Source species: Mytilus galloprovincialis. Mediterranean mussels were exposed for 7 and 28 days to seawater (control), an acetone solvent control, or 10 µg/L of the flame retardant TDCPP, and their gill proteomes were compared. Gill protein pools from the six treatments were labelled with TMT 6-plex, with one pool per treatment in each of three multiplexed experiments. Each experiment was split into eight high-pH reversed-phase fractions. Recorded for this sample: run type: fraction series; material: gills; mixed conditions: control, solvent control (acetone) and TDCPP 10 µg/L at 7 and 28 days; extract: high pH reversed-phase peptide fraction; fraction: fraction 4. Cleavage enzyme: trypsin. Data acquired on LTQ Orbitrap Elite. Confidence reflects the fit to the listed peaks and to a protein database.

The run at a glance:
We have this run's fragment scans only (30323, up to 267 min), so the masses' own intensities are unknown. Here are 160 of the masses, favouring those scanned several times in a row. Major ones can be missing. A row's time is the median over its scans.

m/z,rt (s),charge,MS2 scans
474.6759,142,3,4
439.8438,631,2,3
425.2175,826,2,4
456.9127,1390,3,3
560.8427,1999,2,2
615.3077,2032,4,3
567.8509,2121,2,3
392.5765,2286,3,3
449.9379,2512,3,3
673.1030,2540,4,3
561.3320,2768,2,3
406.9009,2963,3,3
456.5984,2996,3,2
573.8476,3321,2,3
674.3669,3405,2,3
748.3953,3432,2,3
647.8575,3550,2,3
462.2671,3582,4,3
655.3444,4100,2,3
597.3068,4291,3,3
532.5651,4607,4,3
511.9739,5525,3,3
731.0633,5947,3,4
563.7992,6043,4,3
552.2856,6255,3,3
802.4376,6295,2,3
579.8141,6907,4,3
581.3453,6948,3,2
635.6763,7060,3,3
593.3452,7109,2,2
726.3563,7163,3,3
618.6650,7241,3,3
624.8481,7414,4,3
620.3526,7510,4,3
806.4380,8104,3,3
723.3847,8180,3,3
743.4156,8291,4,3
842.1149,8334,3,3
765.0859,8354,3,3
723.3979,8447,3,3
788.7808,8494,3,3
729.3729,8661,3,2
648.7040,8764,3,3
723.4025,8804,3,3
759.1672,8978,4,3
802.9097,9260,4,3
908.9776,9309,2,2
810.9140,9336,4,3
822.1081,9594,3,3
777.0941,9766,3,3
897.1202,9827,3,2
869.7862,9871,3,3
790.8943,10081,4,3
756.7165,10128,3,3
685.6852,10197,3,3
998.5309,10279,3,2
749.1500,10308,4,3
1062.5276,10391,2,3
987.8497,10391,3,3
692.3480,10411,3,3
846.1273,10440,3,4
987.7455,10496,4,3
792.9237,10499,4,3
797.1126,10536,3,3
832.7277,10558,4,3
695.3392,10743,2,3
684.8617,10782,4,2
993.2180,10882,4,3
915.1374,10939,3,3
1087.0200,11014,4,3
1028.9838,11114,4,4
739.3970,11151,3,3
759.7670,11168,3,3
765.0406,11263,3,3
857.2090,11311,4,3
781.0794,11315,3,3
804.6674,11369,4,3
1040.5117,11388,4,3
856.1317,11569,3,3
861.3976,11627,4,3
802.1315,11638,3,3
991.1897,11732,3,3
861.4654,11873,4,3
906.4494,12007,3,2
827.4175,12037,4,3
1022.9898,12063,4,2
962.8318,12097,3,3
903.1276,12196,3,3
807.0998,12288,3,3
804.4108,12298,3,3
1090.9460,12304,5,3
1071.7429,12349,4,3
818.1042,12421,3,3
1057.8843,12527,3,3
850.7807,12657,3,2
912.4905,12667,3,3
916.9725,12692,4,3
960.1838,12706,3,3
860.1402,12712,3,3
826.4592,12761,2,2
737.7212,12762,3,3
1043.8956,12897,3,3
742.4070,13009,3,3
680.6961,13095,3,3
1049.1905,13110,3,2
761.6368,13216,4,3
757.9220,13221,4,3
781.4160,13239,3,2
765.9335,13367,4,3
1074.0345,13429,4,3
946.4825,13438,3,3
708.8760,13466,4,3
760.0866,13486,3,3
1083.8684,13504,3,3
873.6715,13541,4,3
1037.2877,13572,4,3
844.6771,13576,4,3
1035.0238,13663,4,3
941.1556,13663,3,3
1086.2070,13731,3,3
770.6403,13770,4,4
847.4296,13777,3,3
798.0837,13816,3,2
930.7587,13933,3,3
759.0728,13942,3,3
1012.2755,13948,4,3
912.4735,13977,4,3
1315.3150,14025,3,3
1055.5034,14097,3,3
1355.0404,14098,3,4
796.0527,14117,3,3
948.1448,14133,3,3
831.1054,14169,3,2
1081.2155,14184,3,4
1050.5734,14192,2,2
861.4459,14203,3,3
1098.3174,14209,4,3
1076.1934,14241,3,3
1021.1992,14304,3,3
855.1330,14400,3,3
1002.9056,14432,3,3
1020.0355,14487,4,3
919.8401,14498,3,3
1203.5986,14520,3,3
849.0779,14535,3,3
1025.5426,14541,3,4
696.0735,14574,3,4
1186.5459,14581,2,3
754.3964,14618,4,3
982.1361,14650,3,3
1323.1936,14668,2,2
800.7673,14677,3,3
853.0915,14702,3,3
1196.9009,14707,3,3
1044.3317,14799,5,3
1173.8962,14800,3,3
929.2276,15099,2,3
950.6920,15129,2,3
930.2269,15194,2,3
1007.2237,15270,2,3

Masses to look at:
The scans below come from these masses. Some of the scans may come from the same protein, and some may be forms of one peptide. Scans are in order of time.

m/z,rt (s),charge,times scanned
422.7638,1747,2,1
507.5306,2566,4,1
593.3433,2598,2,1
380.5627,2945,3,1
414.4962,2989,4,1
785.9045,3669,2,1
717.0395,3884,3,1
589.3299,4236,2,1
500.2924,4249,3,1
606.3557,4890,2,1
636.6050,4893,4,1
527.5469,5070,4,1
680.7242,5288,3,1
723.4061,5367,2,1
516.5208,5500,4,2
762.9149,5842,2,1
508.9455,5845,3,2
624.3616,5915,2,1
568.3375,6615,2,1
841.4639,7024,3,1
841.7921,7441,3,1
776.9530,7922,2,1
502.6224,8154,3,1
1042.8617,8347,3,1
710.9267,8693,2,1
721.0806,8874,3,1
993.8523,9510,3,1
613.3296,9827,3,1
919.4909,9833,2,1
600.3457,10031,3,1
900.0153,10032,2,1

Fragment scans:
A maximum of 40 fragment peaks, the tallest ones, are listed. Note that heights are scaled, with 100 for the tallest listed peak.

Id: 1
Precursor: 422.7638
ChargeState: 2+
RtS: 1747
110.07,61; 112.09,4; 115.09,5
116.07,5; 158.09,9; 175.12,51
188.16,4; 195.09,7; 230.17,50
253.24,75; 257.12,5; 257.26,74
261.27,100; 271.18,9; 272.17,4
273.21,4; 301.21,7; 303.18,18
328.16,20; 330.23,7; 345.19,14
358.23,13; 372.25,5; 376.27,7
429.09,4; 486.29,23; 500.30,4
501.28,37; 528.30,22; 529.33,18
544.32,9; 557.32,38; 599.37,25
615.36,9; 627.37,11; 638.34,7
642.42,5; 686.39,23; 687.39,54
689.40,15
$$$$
First choice: [+229.1629]-AAGGAIR [likely]
Protein: Pre-mRNA 3'-end-processing factor FIP1 (MGAL_10B076535, A0A8B6BW02), if the peptide is right
Identified fragments:
y_1	175.12
tag ion	230.17
b_5	557.32
b_4	486.29
a_5	529.33
y_2-NH3	271.18
y_6	544.32
y_1-NH3	158.09
b_1	301.21
b_2	372.25
a_1	273.21
Imm-R-NH3	112.09

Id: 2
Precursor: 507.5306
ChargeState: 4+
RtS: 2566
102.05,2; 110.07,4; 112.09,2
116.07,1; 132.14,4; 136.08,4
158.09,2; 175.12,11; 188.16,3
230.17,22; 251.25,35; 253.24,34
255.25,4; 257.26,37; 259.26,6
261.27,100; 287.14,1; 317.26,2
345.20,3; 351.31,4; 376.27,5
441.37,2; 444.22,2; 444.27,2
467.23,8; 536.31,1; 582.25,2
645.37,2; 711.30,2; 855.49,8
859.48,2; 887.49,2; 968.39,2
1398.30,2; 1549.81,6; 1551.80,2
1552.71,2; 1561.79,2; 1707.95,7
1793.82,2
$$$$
First choice: [+229.1629]-DK[+229.1629]K[+229.1629]EQEDYER [probable]
Protein: RIB43A-like with coiled-coils protein 2 (MGAL_10B031858, A0A8B6FBZ7)
Identified fragments:
tag ion	230.17
y_1	175.12
y_3	467.23
Imm-Y	136.08
b_1	345.20
Imm-R-NH3	112.09
Imm-E	102.05
y_5	711.30
y_7	968.39
y_1-NH3	158.09
y_4	582.25
y_2-NH3	287.14

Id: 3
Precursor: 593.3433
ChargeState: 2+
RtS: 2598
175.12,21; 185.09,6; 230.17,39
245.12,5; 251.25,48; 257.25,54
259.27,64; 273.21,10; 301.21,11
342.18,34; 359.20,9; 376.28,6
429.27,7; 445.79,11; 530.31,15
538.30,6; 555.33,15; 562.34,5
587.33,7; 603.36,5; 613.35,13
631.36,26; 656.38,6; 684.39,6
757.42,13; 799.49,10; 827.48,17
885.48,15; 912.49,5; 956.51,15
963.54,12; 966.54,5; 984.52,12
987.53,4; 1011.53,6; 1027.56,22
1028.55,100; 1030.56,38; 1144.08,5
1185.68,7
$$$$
First choice: [+229.1629]-AQTTPVPSR [confident]
Protein: Cilia- and flagella-associated protein 46 (MGAL_10B045638, A0A8B6CHP5)
Identified fragments:
tag ion	230.17
y_3-NH3	342.18
b_4	631.36
y_1	175.12
b_6	827.48
y_8	885.48
y_5	555.33
b_3	530.31
y_7	757.42
b_4-H2O	613.35
b_1	301.21
a_1	273.21
a_6	799.49
y_3	359.20
precursor	1185.68
b_2	429.27
y_5-NH3	538.30
y_6	656.38
a_4	603.36
y_2-NH3	245.12

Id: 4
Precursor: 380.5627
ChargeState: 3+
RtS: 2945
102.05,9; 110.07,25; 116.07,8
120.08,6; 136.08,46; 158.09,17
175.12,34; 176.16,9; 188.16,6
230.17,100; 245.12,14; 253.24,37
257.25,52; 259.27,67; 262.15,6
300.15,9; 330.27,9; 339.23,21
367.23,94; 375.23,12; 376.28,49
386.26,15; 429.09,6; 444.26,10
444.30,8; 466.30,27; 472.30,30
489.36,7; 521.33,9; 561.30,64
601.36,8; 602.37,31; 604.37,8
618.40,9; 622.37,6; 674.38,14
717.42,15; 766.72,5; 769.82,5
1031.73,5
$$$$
First choice: [+229.1629]-HVIGEISR [confident]
Protein: Galactokinase (MGAL_10B005745, A0A8B6GIP4)
Identified fragments:
tag ion	230.17
b_1	367.23
y_5	561.30
y_1	175.12
b_2	466.30
Imm-H	110.07
a_1	339.23
y_1-NH3	158.09
y_2-NH3	245.12
y_6	674.38
y_3	375.23
internal-IGE	300.15
Imm-E	102.05
y_2	262.15

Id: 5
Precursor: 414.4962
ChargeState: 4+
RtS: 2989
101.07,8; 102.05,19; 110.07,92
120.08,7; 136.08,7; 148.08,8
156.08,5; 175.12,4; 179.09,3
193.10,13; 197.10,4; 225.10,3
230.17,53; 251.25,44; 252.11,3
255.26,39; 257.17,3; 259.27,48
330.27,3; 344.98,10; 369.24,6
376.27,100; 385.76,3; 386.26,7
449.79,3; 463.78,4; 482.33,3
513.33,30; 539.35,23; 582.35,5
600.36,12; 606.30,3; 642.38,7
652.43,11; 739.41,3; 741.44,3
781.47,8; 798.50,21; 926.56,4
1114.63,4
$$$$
First choice: [+229.1629]-RLGLEQESHK[+229.1629] [confident]
Protein: RIB43A-like with coiled-coils protein 2 (MGAL_10B031858, A0A8B6FBZ7)
Identified fragments:
y_1	376.27
Imm-H	110.07
tag ion	230.17
y_2	513.33
b_3-NH3	539.35
b_5	798.50
Imm-E	102.05
y_3	600.36
b_4-NH3	652.43
b_5-NH3	781.47
Imm-Q	101.07
y_3-H2O	582.35
internal-SH-CO	197.10
b_6	926.56
b_6²⁺	463.78
y_2²⁺	257.17
internal-SH	225.10
b_2-NH3	482.33

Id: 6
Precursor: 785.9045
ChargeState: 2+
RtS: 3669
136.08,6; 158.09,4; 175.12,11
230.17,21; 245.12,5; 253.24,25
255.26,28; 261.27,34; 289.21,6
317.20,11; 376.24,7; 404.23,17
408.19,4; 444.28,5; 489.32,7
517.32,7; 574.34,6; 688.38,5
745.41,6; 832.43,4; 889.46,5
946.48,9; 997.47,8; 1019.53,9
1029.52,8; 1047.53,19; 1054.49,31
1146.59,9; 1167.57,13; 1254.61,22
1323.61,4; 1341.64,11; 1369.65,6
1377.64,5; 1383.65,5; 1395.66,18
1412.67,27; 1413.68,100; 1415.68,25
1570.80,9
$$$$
First choice: [+229.1629]-SSIGGGGSGGTVYSR [confident]
Protein: Neurofilament medium polypeptide (Neurofilament 3) (MGAL_10B066059, A0A8B6BJC2)
Identified fragments:
y_12	1054.49
y_14	1254.61
tag ion	230.17
b_11	1047.53
b_2	404.23
y_13	1167.57
b_1	317.20
y_1	175.12
a_11	1019.53
b_10	946.48
precursor	1570.80
b_12	1146.59
y_11	997.47
b_11-H2O	1029.52
b_3	517.32
a_3	489.32
a_2	376.24
a_1	289.21
b_7	745.41
Imm-Y	136.08
b_4	574.34
b_9	889.46
y_2-NH3	245.12
b_6	688.38
y_3-NH3	408.19
b_8	832.43
y_1-NH3	158.09

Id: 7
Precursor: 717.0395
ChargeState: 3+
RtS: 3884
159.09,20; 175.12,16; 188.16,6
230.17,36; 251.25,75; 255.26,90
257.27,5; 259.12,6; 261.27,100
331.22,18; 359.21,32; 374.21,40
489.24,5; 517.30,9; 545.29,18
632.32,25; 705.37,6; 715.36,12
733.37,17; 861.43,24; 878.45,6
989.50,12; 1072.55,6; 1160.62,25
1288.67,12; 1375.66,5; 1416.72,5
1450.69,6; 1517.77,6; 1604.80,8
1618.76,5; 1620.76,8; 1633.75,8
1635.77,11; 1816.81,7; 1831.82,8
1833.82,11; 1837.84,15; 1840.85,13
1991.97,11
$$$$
First choice: [+229.1629]-EWSTQQANEK[+229.1629]DQAR [confident]
Protein: RIB43A-like with coiled-coils protein 2 (MGAL_10B031858, A0A8B6FBZ7)
Identified fragments:
y_3	374.21
tag ion	230.17
b_1	359.21
y_8	1160.62
b_3	632.32
b_5	861.43
Imm-W	159.09
b_2	545.29
a_1	331.22
b_4	733.37
y_1	175.12
y_9	1288.67
b_4-H2O	715.36
b_6	989.50
a_2	517.30
y_12	1604.80
y_11	1517.77
y_7-NH3	1072.55
a_4	705.37
y_4	489.24
y_10	1416.72

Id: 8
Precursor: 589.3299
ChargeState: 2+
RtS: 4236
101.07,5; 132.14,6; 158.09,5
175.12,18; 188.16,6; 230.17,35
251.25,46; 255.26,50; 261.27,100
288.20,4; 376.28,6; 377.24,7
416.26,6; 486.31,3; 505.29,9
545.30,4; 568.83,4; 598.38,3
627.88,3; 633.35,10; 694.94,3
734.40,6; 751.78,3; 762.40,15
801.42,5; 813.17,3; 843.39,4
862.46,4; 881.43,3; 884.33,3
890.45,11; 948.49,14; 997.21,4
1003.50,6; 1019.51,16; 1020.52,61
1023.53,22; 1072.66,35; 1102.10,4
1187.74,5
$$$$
First choice: [+229.1629]-FQQEQLR [confident]
Protein: RIB43A-like with coiled-coils protein 2 (MGAL_10B031858, A0A8B6FBZ7)
Identified fragments:
tag ion	230.17
y_1	175.12
b_4	762.40
b_5	890.45
b_3	633.35
b_2	505.29
b_1	377.24
y_3	416.26
a_4	734.40
Imm-Q	101.07
y_1-NH3	158.09
y_6	801.42
y_4	545.30
y_2	288.20
a_5	862.46

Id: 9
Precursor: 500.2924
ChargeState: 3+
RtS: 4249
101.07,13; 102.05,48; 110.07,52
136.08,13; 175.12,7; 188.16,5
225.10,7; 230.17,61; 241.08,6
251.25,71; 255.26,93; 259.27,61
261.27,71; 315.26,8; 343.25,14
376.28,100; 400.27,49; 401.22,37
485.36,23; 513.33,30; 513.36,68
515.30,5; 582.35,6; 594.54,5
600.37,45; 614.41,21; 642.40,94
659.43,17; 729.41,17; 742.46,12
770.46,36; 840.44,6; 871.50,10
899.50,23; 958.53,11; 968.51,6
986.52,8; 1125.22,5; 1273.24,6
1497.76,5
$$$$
Against scan 5, this peptide measures about 156.10 Da lighter. Recurring here: scan 5's y_1, y_2 and y_3. Moved by the same mass: that scan's b_5 to 642.40 (b_4 here), b_6 to 770.46 (b_5 here).
First choice: [+229.1629]-LGLEQESHK[+229.1629] [confident]
Protein: RIB43A-like with coiled-coils protein 2 (MGAL_10B031858, A0A8B6FBZ7)
Identified fragments:
y_1	376.28
b_4	642.40
b_3	513.36
tag ion	230.17
Imm-H	110.07
b_2	400.27
Imm-E	102.05
y_3	600.37
b_5	770.46
y_2	513.33
b_6	899.50
a_3	485.36
a_4	614.41
y_4	729.41
b_1	343.25
Imm-Q	101.07
a_5	742.46
a_6	871.50
b_7	986.52
a_1	315.26
internal-SH	225.10
y_5-NH3	840.44
b_7-H2O	968.51
y_3-H2O	582.35

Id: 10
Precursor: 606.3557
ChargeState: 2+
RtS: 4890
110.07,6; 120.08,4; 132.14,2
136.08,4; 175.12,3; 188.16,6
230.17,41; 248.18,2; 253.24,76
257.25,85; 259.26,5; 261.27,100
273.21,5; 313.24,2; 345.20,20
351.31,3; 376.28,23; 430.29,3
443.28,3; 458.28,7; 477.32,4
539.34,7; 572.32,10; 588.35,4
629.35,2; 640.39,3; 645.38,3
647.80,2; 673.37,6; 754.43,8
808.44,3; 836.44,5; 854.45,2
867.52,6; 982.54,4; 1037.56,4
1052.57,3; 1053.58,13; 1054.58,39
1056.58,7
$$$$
First choice: none found

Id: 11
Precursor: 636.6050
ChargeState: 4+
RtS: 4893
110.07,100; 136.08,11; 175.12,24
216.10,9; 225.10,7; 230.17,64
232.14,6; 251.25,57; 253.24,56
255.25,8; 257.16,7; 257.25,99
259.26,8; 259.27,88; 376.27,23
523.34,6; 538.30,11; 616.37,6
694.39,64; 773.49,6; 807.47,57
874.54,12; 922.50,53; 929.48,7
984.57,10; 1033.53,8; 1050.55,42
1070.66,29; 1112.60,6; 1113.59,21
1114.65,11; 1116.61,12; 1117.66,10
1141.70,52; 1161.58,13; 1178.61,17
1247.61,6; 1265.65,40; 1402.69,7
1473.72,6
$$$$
First choice: [+229.1629]-K[+229.1629]ADTPVAHSQQDIGVTYVR [confident]
Protein: Short-chain collagen C4-like (MGAL_10B069164, A0A8B6FVX1)
Identified fragments:
Imm-H	110.07
tag ion	230.17
y_6	694.39
y_7	807.47
y_8	922.50
b_7	1141.70
y_9	1050.55
y_11	1265.65
b_6	1070.66
y_1	175.12
y_10	1178.61
y_10-NH3	1161.58
b_4	874.54
Imm-Y	136.08
y_4	538.30
internal-SQ	216.10
y_9-NH3	1033.53
y_12	1402.69
internal-HS	225.10
y_2-NH3	257.16
b_3	773.49

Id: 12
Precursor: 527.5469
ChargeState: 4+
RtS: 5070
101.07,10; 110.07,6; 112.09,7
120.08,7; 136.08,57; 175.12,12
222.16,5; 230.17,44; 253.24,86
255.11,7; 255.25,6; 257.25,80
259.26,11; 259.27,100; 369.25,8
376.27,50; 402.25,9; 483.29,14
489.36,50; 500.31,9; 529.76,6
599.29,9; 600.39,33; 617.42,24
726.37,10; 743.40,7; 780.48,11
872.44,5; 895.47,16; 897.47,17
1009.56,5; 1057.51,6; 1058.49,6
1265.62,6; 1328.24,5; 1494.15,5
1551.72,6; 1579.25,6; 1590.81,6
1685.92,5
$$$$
First choice: [+229.1629]-RNQDEADRLYQLK[+229.1629] [confident]
Protein: RIB43A-like with coiled-coils protein 2 (MGAL_10B031858, A0A8B6FBZ7)
Identified fragments:
Imm-Y	136.08
y_1	376.27
y_2	489.36
tag ion	230.17
y_3-NH3	600.39
y_3	617.42
b_2-NH3	483.29
y_4	780.48
Imm-Q	101.07
b_4-NH3	726.37
b_8-NH3²⁺	599.29
b_2	500.31
Imm-R-NH3	112.09
b_4	743.40
b_7	1058.49
y_11-NH3	1590.81
b_7²⁺	529.76
b_5	872.44

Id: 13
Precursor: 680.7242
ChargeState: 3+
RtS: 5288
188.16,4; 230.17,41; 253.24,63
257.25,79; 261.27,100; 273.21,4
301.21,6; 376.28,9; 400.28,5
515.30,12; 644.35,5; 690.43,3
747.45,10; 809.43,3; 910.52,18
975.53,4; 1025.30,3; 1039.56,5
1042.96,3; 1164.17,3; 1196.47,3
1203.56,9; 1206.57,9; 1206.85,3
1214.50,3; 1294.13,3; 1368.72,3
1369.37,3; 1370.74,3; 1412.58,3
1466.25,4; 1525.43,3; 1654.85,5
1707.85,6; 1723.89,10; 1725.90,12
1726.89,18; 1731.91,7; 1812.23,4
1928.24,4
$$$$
First choice: [+229.1629]-AVDEK[+229.1629]EYGSNLK[+229.1629] [confident]
Protein: Transporter (MGAL_10B032290, A0A8B6HK91)
Identified fragments:
tag ion	230.17
y_6	910.52
b_3	515.30
y_5	747.45
y_1	376.28
b_1	301.21
y_7	1039.56
b_2	400.28
b_4	644.35
a_1	273.21
y_4	690.43

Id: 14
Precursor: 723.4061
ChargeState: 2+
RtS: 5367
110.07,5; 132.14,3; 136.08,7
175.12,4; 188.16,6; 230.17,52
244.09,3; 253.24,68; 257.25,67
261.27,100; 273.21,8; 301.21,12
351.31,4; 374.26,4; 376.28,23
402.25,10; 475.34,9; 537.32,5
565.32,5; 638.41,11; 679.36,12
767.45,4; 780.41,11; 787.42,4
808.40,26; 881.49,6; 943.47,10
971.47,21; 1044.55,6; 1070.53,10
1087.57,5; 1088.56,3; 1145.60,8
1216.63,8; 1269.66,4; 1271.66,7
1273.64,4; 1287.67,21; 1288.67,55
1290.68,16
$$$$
First choice: [+229.1629]-ATYNEYVK[+229.1629] [confident]
Protein: Annexin (MGAL_10B023205, A0A8B6D3G0)
Identified fragments:
tag ion	230.17
b_5	808.40
y_1	376.28
b_6	971.47
b_4	679.36
b_1	301.21
a_5	780.41
y_3	638.41
b_2	402.25
a_6	943.47
b_7	1070.53
y_2	475.34
y_7	1145.60
a_1	273.21
Imm-Y	136.08
y_6	1044.55
y_5	881.49
a_3	537.32
b_3	565.32
a_2	374.26
y_4	767.45

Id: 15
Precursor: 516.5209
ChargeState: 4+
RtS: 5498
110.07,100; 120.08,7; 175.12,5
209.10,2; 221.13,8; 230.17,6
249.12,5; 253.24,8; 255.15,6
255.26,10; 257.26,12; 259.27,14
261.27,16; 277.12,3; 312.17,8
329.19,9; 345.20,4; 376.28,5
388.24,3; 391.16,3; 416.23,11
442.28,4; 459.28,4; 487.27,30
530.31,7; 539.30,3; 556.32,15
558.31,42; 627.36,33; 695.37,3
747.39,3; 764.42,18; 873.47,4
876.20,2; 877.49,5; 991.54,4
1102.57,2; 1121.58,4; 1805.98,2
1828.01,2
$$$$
First choice: [+229.1629]-DAAAHTFENLHANIGPR [confident]
Protein: Stalled ribosome sensor GCN1-like HEAT repeats region domain-containing protein (MGAL_10B057936, A0A8B6CHQ8)
Identified fragments:
Imm-H	110.07
b_4	558.31
y_6	627.36
b_3	487.27
y_7	764.42
y_5	556.32
b_2	416.23
y_3	329.19
y_3-NH3	312.17
internal-TF-CO	221.13
Imm-F	120.08
a_4	530.31
tag ion	230.17
y_2-NH3	255.15
y_8	877.49
internal-TF	249.12
y_1	175.12
y_9	991.54
y_4	442.28
a_3	459.28
b_1	345.20
internal-FEN	391.16
a_2	388.24
y_5-NH3	539.30
y_7-NH3	747.39
internal-FE	277.12
b_5	695.37
internal-AH	209.10
y_10-H2O	1102.57

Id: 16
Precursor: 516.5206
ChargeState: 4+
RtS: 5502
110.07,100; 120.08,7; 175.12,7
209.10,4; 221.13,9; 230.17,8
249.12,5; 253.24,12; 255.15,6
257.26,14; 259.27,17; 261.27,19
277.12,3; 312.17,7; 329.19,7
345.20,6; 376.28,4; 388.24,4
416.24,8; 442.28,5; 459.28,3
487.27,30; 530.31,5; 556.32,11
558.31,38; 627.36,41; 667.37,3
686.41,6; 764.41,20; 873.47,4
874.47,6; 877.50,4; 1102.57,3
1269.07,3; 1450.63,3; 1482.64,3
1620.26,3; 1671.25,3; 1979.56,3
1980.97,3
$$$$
Same precursor as scan 15 and at about the same time. Shared peaks include that scan's b_4, y_1, y_3, y_4, y_5, y_6, y_7 and y_8.
First choice: [+229.1629]-DAAAHTFENLHANIGPR [confident]
Protein: Stalled ribosome sensor GCN1-like HEAT repeats region domain-containing protein (MGAL_10B057936, A0A8B6CHQ8)
Identified fragments:
Imm-H	110.07
y_6	627.36
b_4	558.31
b_3	487.27
y_7	764.41
y_5	556.32
internal-TF-CO	221.13
b_2	416.24
tag ion	230.17
y_3	329.19
Imm-F	120.08
y_1	175.12
y_3-NH3	312.17
b_1	345.20
y_2-NH3	255.15
a_4	530.31
internal-TF	249.12
y_4	442.28
internal-AH	209.10
a_2	388.24
y_8	877.50
internal-FE	277.12
y_10-H2O	1102.57
a_3	459.28

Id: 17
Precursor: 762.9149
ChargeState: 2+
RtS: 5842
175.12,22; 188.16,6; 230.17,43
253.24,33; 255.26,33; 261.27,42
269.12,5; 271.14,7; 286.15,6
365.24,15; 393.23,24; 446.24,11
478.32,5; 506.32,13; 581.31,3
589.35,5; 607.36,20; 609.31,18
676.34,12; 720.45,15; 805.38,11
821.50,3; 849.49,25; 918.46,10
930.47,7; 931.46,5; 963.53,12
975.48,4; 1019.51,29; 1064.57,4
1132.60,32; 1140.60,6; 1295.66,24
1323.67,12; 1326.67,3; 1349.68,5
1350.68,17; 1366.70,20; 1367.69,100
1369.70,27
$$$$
First choice: [+229.1629]-YITLENTSAQR [confident]
Protein: Neurofilament medium polypeptide (Neurofilament 3) (MGAL_10B066059, A0A8B6BJC2)
Identified fragments:
tag ion	230.17
y_10	1132.60
y_9	1019.51
b_5	849.49
b_1	393.23
y_1	175.12
b_3	607.36
a_1	365.24
b_4	720.45
b_2	506.32
b_6	963.53
y_6	676.34
y_7	805.38
y_8	918.46
y_2-NH3	286.15
a_2	478.32
b_3-H2O	589.35
b_7	1064.57
a_5	821.50

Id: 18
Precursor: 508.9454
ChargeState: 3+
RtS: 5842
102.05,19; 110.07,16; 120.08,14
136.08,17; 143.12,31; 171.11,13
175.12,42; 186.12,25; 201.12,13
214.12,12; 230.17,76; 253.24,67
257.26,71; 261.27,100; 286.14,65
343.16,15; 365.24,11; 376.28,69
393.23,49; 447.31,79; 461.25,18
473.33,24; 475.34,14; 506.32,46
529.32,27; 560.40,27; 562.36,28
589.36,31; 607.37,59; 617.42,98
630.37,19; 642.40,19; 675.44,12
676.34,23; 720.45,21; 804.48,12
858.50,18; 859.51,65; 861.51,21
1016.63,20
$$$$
Same neutral mass as scan 17, in a different charge state and at about the same time. Shared peaks include that scan's b_1, b_2, b_3, b_4, y_1 and y_6.
First choice: [+229.1629]-YITLENTSAQR [confident]
Protein: Neurofilament medium polypeptide (Neurofilament 3) (MGAL_10B066059, A0A8B6BJC2)
Identified fragments:
tag ion	230.17
b_3	607.37
b_1	393.23
b_2	506.32
y_1	175.12
b_3-H2O	589.36
y_6	676.34
b_4	720.45
Imm-E	102.05
y_4	461.25
Imm-Y	136.08
a_1	365.24

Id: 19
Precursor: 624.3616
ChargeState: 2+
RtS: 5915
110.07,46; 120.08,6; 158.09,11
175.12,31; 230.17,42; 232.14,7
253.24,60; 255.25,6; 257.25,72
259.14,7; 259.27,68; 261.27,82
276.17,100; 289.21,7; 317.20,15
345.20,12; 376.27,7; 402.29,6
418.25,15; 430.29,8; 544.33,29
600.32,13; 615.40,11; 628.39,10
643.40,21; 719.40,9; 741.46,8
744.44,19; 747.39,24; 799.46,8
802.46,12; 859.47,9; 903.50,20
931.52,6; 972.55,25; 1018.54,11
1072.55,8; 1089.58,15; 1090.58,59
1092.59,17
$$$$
First choice: [+229.1629]-SLNVTIDTR [confident]
Protein: Filamin (MGAL_10B000650, A0A8B6DL76)
Identified fragments:
y_2	276.17
tag ion	230.17
y_1	175.12
b_3	544.33
b_7	972.55
b_4	643.40
b_5	744.44
b_1	317.20
a_4	615.40
y_1-NH3	158.09
b_2	430.29
a_1	289.21
y_2-NH3	259.14
a_2	402.29
y_8	931.52

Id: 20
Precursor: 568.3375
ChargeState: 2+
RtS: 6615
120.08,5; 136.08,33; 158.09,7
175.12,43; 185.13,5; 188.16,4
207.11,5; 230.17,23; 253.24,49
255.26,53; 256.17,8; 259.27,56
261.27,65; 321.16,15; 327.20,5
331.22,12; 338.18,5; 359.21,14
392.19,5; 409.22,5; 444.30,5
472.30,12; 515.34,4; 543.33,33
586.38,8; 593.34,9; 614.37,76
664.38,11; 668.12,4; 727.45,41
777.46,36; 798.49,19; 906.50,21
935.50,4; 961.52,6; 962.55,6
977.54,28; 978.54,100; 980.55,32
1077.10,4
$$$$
First choice: [+229.1629]-ELAALAYR [confident]
Protein: Neurofilament medium polypeptide (Neurofilament 3) (MGAL_10B066059, A0A8B6BJC2)
Identified fragments:
b_4	614.37
y_1	175.12
b_5	727.45
y_7	777.46
Imm-Y	136.08
b_3	543.33
tag ion	230.17
b_6	798.49
y_2-NH3	321.16
b_1	359.21
b_2	472.30
a_1	331.22
y_6	664.38
y_5	593.34
a_4	586.38
internal-LAA	256.17
y_1-NH3	158.09
y_3-NH3	392.19
internal-AALA	327.20
a_2	444.30
y_3	409.22
internal-LA	185.13
y_2	338.18
a_3	515.34

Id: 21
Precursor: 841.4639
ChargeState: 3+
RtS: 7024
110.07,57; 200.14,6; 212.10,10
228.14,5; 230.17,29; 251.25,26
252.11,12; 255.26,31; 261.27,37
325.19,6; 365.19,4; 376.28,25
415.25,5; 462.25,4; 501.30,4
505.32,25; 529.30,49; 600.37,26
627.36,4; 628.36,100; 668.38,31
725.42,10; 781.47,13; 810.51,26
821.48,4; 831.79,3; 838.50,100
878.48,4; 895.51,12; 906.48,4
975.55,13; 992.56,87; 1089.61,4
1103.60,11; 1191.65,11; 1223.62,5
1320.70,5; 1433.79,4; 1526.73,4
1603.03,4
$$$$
First choice: [+229.1629]-ANNVPIHNLEAQPNLYEK[+229.1629] [confident]
Protein: Transporter (MGAL_10B032290, A0A8B6HK91)
Identified fragments:
b_6	838.50
b_4	628.36
y_6	992.56
Imm-H	110.07
b_3	529.30
y_3	668.38
tag ion	230.17
a_6	810.51
a_4	600.37
y_2	505.32
y_1	376.28
b_7	975.55
y_4	781.47
y_5	895.51
internal-HN	252.11
y_7-NH3	1103.60
y_8	1191.65
b_5	725.42
internal-PN	212.10
internal-PNL	325.19
internal-NL-CO	200.14
b_2	415.25
internal-NL	228.14
y_9	1320.70
internal-PIHN	462.25
b_8	1089.61
a_3	501.30
internal-IHN	365.19
y_5-NH3	878.48
b_6-NH3	821.48
y_10	1433.79

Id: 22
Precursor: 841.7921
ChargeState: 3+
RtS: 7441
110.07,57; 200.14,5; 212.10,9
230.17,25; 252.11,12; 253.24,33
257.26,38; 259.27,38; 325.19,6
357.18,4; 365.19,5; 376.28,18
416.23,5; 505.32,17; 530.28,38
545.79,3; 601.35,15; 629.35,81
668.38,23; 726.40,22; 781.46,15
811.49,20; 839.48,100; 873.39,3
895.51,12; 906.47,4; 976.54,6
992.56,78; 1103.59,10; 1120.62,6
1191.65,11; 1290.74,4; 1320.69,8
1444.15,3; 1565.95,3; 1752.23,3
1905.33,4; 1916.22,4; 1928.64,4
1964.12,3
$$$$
Compared with scan 21, the neutral mass is about 0.98 Da heavier. Shared peaks include scan 21's y_1, y_2, y_3, y_4, y_5, y_6 and y_8. Moved by the same mass: scan 21's b_2 to 416.23, b_3 to 530.28, b_4 to 629.35, b_5 to 726.40, b_6 to 839.48.
First choice: [+229.1629]-AN[+0.9840]NVPIHNLEAQPNLYEK[+229.1629] [probable]
Protein: Transporter (MGAL_10B032290, A0A8B6HK91)
Identified fragments:
b_6	839.48
b_4	629.35
y_6	992.56
Imm-H	110.07
b_3	530.28
tag ion	230.17
y_3	668.38
b_5	726.40
a_6	811.49
y_1	376.28
y_2	505.32
y_4	781.46
a_4	601.35
y_5	895.51
internal-HN	252.11
y_8	1191.65
y_7-NH3	1103.59
internal-PN	212.10
b_7	976.54
y_7	1120.62
internal-PNL	325.19
b_2	416.23
internal-IHN	365.19
internal-NLE	357.18
b_8²⁺	545.79

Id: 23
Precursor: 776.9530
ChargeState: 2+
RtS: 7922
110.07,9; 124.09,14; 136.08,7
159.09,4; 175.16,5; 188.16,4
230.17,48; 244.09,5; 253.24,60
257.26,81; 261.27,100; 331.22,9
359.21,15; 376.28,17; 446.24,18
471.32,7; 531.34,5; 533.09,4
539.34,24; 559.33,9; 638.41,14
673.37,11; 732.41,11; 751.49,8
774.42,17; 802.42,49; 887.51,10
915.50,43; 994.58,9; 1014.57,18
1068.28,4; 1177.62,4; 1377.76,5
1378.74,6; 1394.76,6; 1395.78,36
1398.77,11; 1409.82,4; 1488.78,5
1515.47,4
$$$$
First choice: [+229.1629]-ESLNELVYK[+229.1629] [confident]
Protein: Stalled ribosome sensor GCN1-like HEAT repeats region domain-containing protein (MGAL_10B057936, A0A8B6CHQ8)
Identified fragments:
b_5	802.42
tag ion	230.17
b_6	915.50
y_2	539.34
b_7	1014.57
b_2	446.24
y_1	376.28
a_5	774.42
b_1	359.21
y_3	638.41
b_4	673.37
a_6	887.51
y_6	994.58
b_3	559.33
a_1	331.22
y_4	751.49
Imm-Y	136.08
a_3	531.34
b_8	1177.62

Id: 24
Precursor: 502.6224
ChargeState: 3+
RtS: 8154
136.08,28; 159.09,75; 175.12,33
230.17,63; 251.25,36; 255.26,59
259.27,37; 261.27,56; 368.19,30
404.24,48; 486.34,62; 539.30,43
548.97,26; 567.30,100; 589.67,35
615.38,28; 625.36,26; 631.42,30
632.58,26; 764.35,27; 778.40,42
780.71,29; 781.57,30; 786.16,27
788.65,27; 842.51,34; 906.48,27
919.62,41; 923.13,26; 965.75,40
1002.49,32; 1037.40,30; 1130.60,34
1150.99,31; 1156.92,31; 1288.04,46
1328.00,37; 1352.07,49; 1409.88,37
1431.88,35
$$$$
First choice: [+229.1629]-SSYPNLELVVR [confident]
Protein: Niemann-Pick C2 protein (MGAL_10B001793, A0A8B6F0S7)
Identified fragments:
b_3	567.30
tag ion	230.17
y_4	486.34
b_2	404.24
a_3	539.30
b_5	778.40
y_7	842.51
y_1	175.12
y_5	615.38
Imm-Y	136.08

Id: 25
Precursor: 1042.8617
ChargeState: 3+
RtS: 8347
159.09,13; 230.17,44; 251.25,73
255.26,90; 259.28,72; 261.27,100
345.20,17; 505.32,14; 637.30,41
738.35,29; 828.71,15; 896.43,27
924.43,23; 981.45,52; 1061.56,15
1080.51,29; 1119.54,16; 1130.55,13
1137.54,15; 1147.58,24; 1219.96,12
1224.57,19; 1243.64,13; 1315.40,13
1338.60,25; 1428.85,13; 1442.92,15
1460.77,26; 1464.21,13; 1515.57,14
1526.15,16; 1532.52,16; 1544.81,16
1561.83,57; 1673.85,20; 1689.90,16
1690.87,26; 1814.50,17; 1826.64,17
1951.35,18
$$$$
First choice: [+229.1629]-DYETWGVGSNVQTSLINENREEK[+229.1629] [confident]
Protein: Neurofilament medium polypeptide (Neurofilament 3) (MGAL_10B066059, A0A8B6BJC2)
Identified fragments:
y_11	1561.83
b_6	981.45
tag ion	230.17
b_3	637.30
b_4	738.35
b_7	1080.51
a_5	896.43
y_10	1460.77
b_10	1338.60
y_7	1147.58
b_5	924.43
b_9	1224.57
b_1	345.20
y_11-NH3	1544.81
y_12	1689.90
b_8-H2O	1119.54
b_8	1137.54
y_2	505.32
y_7-NH3	1130.55
y_8-NH3	1243.64
Imm-W	159.09

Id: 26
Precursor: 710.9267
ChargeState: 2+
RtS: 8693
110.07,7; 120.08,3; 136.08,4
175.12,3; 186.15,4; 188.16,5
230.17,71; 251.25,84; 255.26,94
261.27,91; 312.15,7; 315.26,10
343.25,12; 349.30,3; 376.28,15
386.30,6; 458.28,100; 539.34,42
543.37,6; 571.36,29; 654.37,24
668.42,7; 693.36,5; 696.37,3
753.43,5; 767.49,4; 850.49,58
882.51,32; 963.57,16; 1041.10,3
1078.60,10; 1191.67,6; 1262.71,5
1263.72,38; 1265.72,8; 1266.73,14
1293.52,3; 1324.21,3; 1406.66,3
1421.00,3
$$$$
First choice: [+229.1629]-LDLPVDYK[+229.1629] [confident]
Protein: RIB43A-like with coiled-coils protein 2 (MGAL_10B031858, A0A8B6FBZ7)
Identified fragments:
b_2	458.28
tag ion	230.17
y_5	850.49
y_2	539.34
b_6	882.51
b_3	571.36
y_3	654.37
y_6	963.57
y_1	376.28
b_1	343.25
y_7	1078.60
a_1	315.26
b_4	668.42
internal-PVD	312.15
a_3	543.37
y_4	753.43
b_5	767.49
Imm-Y	136.08

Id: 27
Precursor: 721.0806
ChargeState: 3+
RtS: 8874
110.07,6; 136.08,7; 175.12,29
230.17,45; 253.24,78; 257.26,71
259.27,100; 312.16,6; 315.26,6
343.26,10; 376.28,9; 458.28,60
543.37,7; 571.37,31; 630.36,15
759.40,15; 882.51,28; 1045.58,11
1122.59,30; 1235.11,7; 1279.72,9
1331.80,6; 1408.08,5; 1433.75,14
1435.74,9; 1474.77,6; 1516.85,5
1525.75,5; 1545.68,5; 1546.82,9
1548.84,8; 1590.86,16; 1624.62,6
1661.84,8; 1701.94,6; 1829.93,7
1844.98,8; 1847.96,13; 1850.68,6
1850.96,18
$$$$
Against scan 26, the neutral mass is about 740.38 Da heavier. The peaks in common include scan 26's b_1, b_2, b_3 and b_6. Moved by the same mass: that scan's y_2 to 1279.72 (y_9 here), y_5 to 1590.86 (y_12 here).
First choice: [+229.1629]-LDLPVDYK[+229.1629]EAAAIER [confident]
Protein: RIB43A-like with coiled-coils protein 2 (MGAL_10B031858, A0A8B6FBZ7)
Identified fragments:
b_2	458.28
tag ion	230.17
b_3	571.37
y_1	175.12
b_6	882.51
y_12	1590.86
y_7	759.40
y_6	630.36
b_7	1045.58
b_1	343.26
y_9	1279.72
Imm-Y	136.08
a_3	543.37
internal-PVD	312.16
a_1	315.26

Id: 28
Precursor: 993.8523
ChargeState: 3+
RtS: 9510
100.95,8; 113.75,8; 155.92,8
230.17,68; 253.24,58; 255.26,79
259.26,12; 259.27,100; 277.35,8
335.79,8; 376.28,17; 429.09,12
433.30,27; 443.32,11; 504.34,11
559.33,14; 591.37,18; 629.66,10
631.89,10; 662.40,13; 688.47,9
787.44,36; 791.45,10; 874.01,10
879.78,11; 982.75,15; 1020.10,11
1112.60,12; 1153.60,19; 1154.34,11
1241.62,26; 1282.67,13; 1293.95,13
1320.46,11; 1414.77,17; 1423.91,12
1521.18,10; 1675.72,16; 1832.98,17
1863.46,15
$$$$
First choice: [+229.1629]-ISELDDRAEALQQGASQFEASAGK[+229.1629] [probable]
Protein: Vesicle-associated membrane protein 3 (MGAL_10B049667, A0A8B6GH37)
Identified fragments:
tag ion	230.17
b_5	787.44
y_2	433.30
b_9-NH3	1241.62
y_9	1153.60
y_4	591.37
y_1	376.28
b_3	559.33
y_5	662.40
b_8-NH3	1112.60
y_3	504.34
y_6	791.45

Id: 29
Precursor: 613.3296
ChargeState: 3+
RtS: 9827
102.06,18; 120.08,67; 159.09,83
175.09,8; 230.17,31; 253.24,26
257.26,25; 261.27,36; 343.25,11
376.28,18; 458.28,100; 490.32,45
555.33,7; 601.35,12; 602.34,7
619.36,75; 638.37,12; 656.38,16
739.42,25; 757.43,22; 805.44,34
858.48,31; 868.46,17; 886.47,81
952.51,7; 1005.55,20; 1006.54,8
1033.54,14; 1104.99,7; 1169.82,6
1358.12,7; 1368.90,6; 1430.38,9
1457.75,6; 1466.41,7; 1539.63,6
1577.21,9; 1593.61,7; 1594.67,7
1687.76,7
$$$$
First choice: [+229.1629]-LDPTTEFWENK[+229.1629] [confident]
Protein: Transporter (MGAL_10B032290, A0A8B6HK91)
Identified fragments:
b_2	458.28
Imm-W	159.09
b_6	886.47
y_3	619.36
Imm-F	120.08
y_2	490.32
y_4	805.44
tag ion	230.17
a_6	858.48
b_5-H2O	739.42
b_5	757.43
Imm-E	102.06
y_1	376.28
b_6-H2O	868.46
b_4	656.38
b_7	1033.54
y_3-H2O	601.35
b_4-H2O	638.37
b_1	343.25
y_5	952.51
b_3	555.33
y_3-NH3	602.34

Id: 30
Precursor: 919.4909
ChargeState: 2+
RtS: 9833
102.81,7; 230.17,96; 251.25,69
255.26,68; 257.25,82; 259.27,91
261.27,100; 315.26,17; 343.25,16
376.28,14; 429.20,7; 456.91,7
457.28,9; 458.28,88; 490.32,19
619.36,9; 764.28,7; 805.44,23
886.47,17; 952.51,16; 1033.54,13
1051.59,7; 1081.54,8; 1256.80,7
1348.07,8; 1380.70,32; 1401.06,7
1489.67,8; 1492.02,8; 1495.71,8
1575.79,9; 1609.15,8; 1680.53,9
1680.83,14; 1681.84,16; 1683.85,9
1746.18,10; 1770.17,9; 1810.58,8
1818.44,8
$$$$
Same neutral mass as scan 29, in a different charge state and at about the same time. The peaks in common include scan 29's b_2, b_6, b_7, y_1, y_2, y_3, y_4 and y_5.
First choice: [+229.1629]-LDPTTEFWENK[+229.1629] [confident]
Protein: Transporter (MGAL_10B032290, A0A8B6HK91)
Identified fragments:
tag ion	230.17
b_2	458.28
y_9	1380.70
y_4	805.44
y_2	490.32
b_6	886.47
a_1	315.26
b_1	343.25
y_5	952.51
y_1	376.28
b_7	1033.54
y_3	619.36
y_6	1081.54
y_10	1495.71
internal-PTTE	429.20

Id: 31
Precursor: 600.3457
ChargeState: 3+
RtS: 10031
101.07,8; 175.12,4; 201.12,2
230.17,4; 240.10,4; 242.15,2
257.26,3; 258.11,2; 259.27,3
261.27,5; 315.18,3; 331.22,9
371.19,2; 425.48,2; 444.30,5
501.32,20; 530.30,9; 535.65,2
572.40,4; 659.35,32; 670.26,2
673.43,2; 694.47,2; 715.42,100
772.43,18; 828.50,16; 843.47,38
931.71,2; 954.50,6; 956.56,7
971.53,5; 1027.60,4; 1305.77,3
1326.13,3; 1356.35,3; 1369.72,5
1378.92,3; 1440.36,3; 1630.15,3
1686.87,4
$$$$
First choice: [+229.1629]-TIGVDLQAIEQQVR [confident]
Protein: RIB43A-like with coiled-coils protein 2 (MGAL_10B031858, A0A8B6FBZ7)
Identified fragments:
b_5	715.42
y_7	843.47
y_5	659.35
b_3	501.32
y_6	772.43
b_6	828.50
b_1	331.22
y_4	530.30
Imm-Q	101.07
b_7	956.56
y_8-NH3	954.50
b_2	444.30
y_8	971.53
y_1	175.12
b_8	1027.60
internal-EQ-H2O	240.10
tag ion	230.17
internal-IEQ	371.19
internal-EQ	258.11
internal-LQ	242.15

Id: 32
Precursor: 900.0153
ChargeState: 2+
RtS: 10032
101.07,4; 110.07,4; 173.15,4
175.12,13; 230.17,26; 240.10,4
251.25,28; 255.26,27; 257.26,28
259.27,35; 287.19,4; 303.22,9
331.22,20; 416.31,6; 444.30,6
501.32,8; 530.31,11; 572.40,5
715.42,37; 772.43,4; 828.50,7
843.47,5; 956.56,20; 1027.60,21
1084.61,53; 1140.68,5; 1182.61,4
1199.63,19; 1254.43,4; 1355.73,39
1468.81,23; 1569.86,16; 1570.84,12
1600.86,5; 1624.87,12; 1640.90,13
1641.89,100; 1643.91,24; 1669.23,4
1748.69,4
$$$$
Same neutral mass as scan 31, at another charge and at about the same time. Shared peaks include scan 31's b_5, b_6, b_7, b_8, y_1, y_4, y_6 and y_7.
First choice: [+229.1629]-TIGVDLQAIEQQVR [confident]
Protein: RIB43A-like with coiled-coils protein 2 (MGAL_10B031858, A0A8B6FBZ7)
Identified fragments:
y_9	1084.61
y_12	1355.73
b_5	715.42
tag ion	230.17
y_13	1468.81
b_8	1027.60
b_1	331.22
b_7	956.56
y_10	1199.63
y_1	175.12
y_4	530.31
a_1	303.22
b_3	501.32
b_6	828.50
a_2	416.31
b_2	444.30
y_7	843.47
b_9	1140.68
Imm-Q	101.07
y_6	772.43
y_10-NH3	1182.61

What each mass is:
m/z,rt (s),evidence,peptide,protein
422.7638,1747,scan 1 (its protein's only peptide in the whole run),[+229.1629]-AAGGAIR (uncertain),"Pre-mRNA 3'-end-processing factor FIP1 (A0A8B6BW02), if the peptide is right (rests on one peptide)"
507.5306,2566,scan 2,[+229.1629]-DK[+229.1629]K[+229.1629]EQEDYER,RIB43A-like with coiled-coils protein 2 (A0A8B6FBZ7)
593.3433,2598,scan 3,[+229.1629]-AQTTPVPSR,Cilia- and flagella-associated protein 46 (A0A8B6CHP5)
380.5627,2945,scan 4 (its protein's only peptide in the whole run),[+229.1629]-HVIGEISR,Galactokinase (A0A8B6GIP4) (rests on one peptide)
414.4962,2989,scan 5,[+229.1629]-RLGLEQESHK[+229.1629],RIB43A-like with coiled-coils protein 2 (A0A8B6FBZ7)
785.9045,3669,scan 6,[+229.1629]-SSIGGGGSGGTVYSR,Neurofilament medium polypeptide (Neurofilament 3) (A0A8B6BJC2)
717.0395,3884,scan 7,[+229.1629]-EWSTQQANEK[+229.1629]DQAR,RIB43A-like with coiled-coils protein 2 (A0A8B6FBZ7)
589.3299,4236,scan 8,[+229.1629]-FQQEQLR,RIB43A-like with coiled-coils protein 2 (A0A8B6FBZ7)
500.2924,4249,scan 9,[+229.1629]-LGLEQESHK[+229.1629],RIB43A-like with coiled-coils protein 2 (A0A8B6FBZ7)
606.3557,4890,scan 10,unlabelled,-
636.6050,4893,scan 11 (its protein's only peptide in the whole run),[+229.1629]-K[+229.1629]ADTPVAHSQQDIGVTYVR,Short-chain collagen C4-like (A0A8B6FVX1) (rests on one peptide)
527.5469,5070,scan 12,[+229.1629]-RNQDEADRLYQLK[+229.1629],RIB43A-like with coiled-coils protein 2 (A0A8B6FBZ7)
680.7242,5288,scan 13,[+229.1629]-AVDEK[+229.1629]EYGSNLK[+229.1629],Transporter (A0A8B6HK91)
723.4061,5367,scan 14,[+229.1629]-ATYNEYVK[+229.1629],Annexin (A0A8B6D3G0)
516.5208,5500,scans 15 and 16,[+229.1629]-DAAAHTFENLHANIGPR,Stalled ribosome sensor GCN1-like HEAT repeats region domain-containing protein (A0A8B6CHQ8)
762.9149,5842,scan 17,[+229.1629]-YITLENTSAQR,Neurofilament medium polypeptide (Neurofilament 3) (A0A8B6BJC2)
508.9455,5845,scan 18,[+229.1629]-YITLENTSAQR,Neurofilament medium polypeptide (Neurofilament 3) (A0A8B6BJC2)
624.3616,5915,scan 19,[+229.1629]-SLNVTIDTR,Filamin (A0A8B6DL76)
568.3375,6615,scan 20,[+229.1629]-ELAALAYR,Neurofilament medium polypeptide (Neurofilament 3) (A0A8B6BJC2)
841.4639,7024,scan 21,[+229.1629]-ANNVPIHNLEAQPNLYEK[+229.1629],Transporter (A0A8B6HK91)
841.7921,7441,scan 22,[+229.1629]-AN[+0.9840]NVPIHNLEAQPNLYEK[+229.1629],Transporter (A0A8B6HK91)
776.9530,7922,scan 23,[+229.1629]-ESLNELVYK[+229.1629],Stalled ribosome sensor GCN1-like HEAT repeats region domain-containing protein (A0A8B6CHQ8)
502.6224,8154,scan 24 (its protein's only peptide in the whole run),[+229.1629]-SSYPNLELVVR,Niemann-Pick C2 protein (A0A8B6F0S7) (rests on one peptide)
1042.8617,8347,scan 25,[+229.1629]-DYETWGVGSNVQTSLINENREEK[+229.1629],Neurofilament medium polypeptide (Neurofilament 3) (A0A8B6BJC2)
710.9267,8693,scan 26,[+229.1629]-LDLPVDYK[+229.1629],RIB43A-like with coiled-coils protein 2 (A0A8B6FBZ7)
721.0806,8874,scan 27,[+229.1629]-LDLPVDYK[+229.1629]EAAAIER,RIB43A-like with coiled-coils protein 2 (A0A8B6FBZ7)
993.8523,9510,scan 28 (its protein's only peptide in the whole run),[+229.1629]-ISELDDRAEALQQGASQFEASAGK[+229.1629],Vesicle-associated membrane protein 3 (A0A8B6GH37) (rests on one peptide)
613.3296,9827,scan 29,[+229.1629]-LDPTTEFWENK[+229.1629],Transporter (A0A8B6HK91)
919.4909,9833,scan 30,[+229.1629]-LDPTTEFWENK[+229.1629],Transporter (A0A8B6HK91)
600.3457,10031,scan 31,[+229.1629]-TIGVDLQAIEQQVR,RIB43A-like with coiled-coils protein 2 (A0A8B6FBZ7)
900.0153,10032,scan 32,[+229.1629]-TIGVDLQAIEQQVR,RIB43A-like with coiled-coils protein 2 (A0A8B6FBZ7)

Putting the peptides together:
- Scans 2, 5, 7, 8, 9, 12, 26, 27, 31 and 32: 9 peptides of RIB43A-like with coiled-coils protein 2 (MGAL_10B031858, A0A8B6FBZ7). These scans cover residues 4-18, 37-60, 155-188 and 345-354 of its 379 residues.
- Scans 6, 17, 18, 20 and 25: 4 peptides of Neurofilament medium polypeptide (Neurofilament 3) (MGAL_10B066059, A0A8B6BJC2). These scans cover residues 55-69, 293-300, 609-619 and 674-696 of its 706 residues.
- Scans 13, 21, 22, 29 and 30: 3 peptides of Transporter (MGAL_10B032290, A0A8B6HK91). These scans cover residues 10-21, 182-192 and 603-620 of its 635 residues.
- Scans 15, 16 and 23: 2 peptides of Stalled ribosome sensor GCN1-like HEAT repeats region domain-containing protein (MGAL_10B057936, A0A8B6CHQ8). These scans cover residues 402-418 and 1016-1024 of its 1046 residues.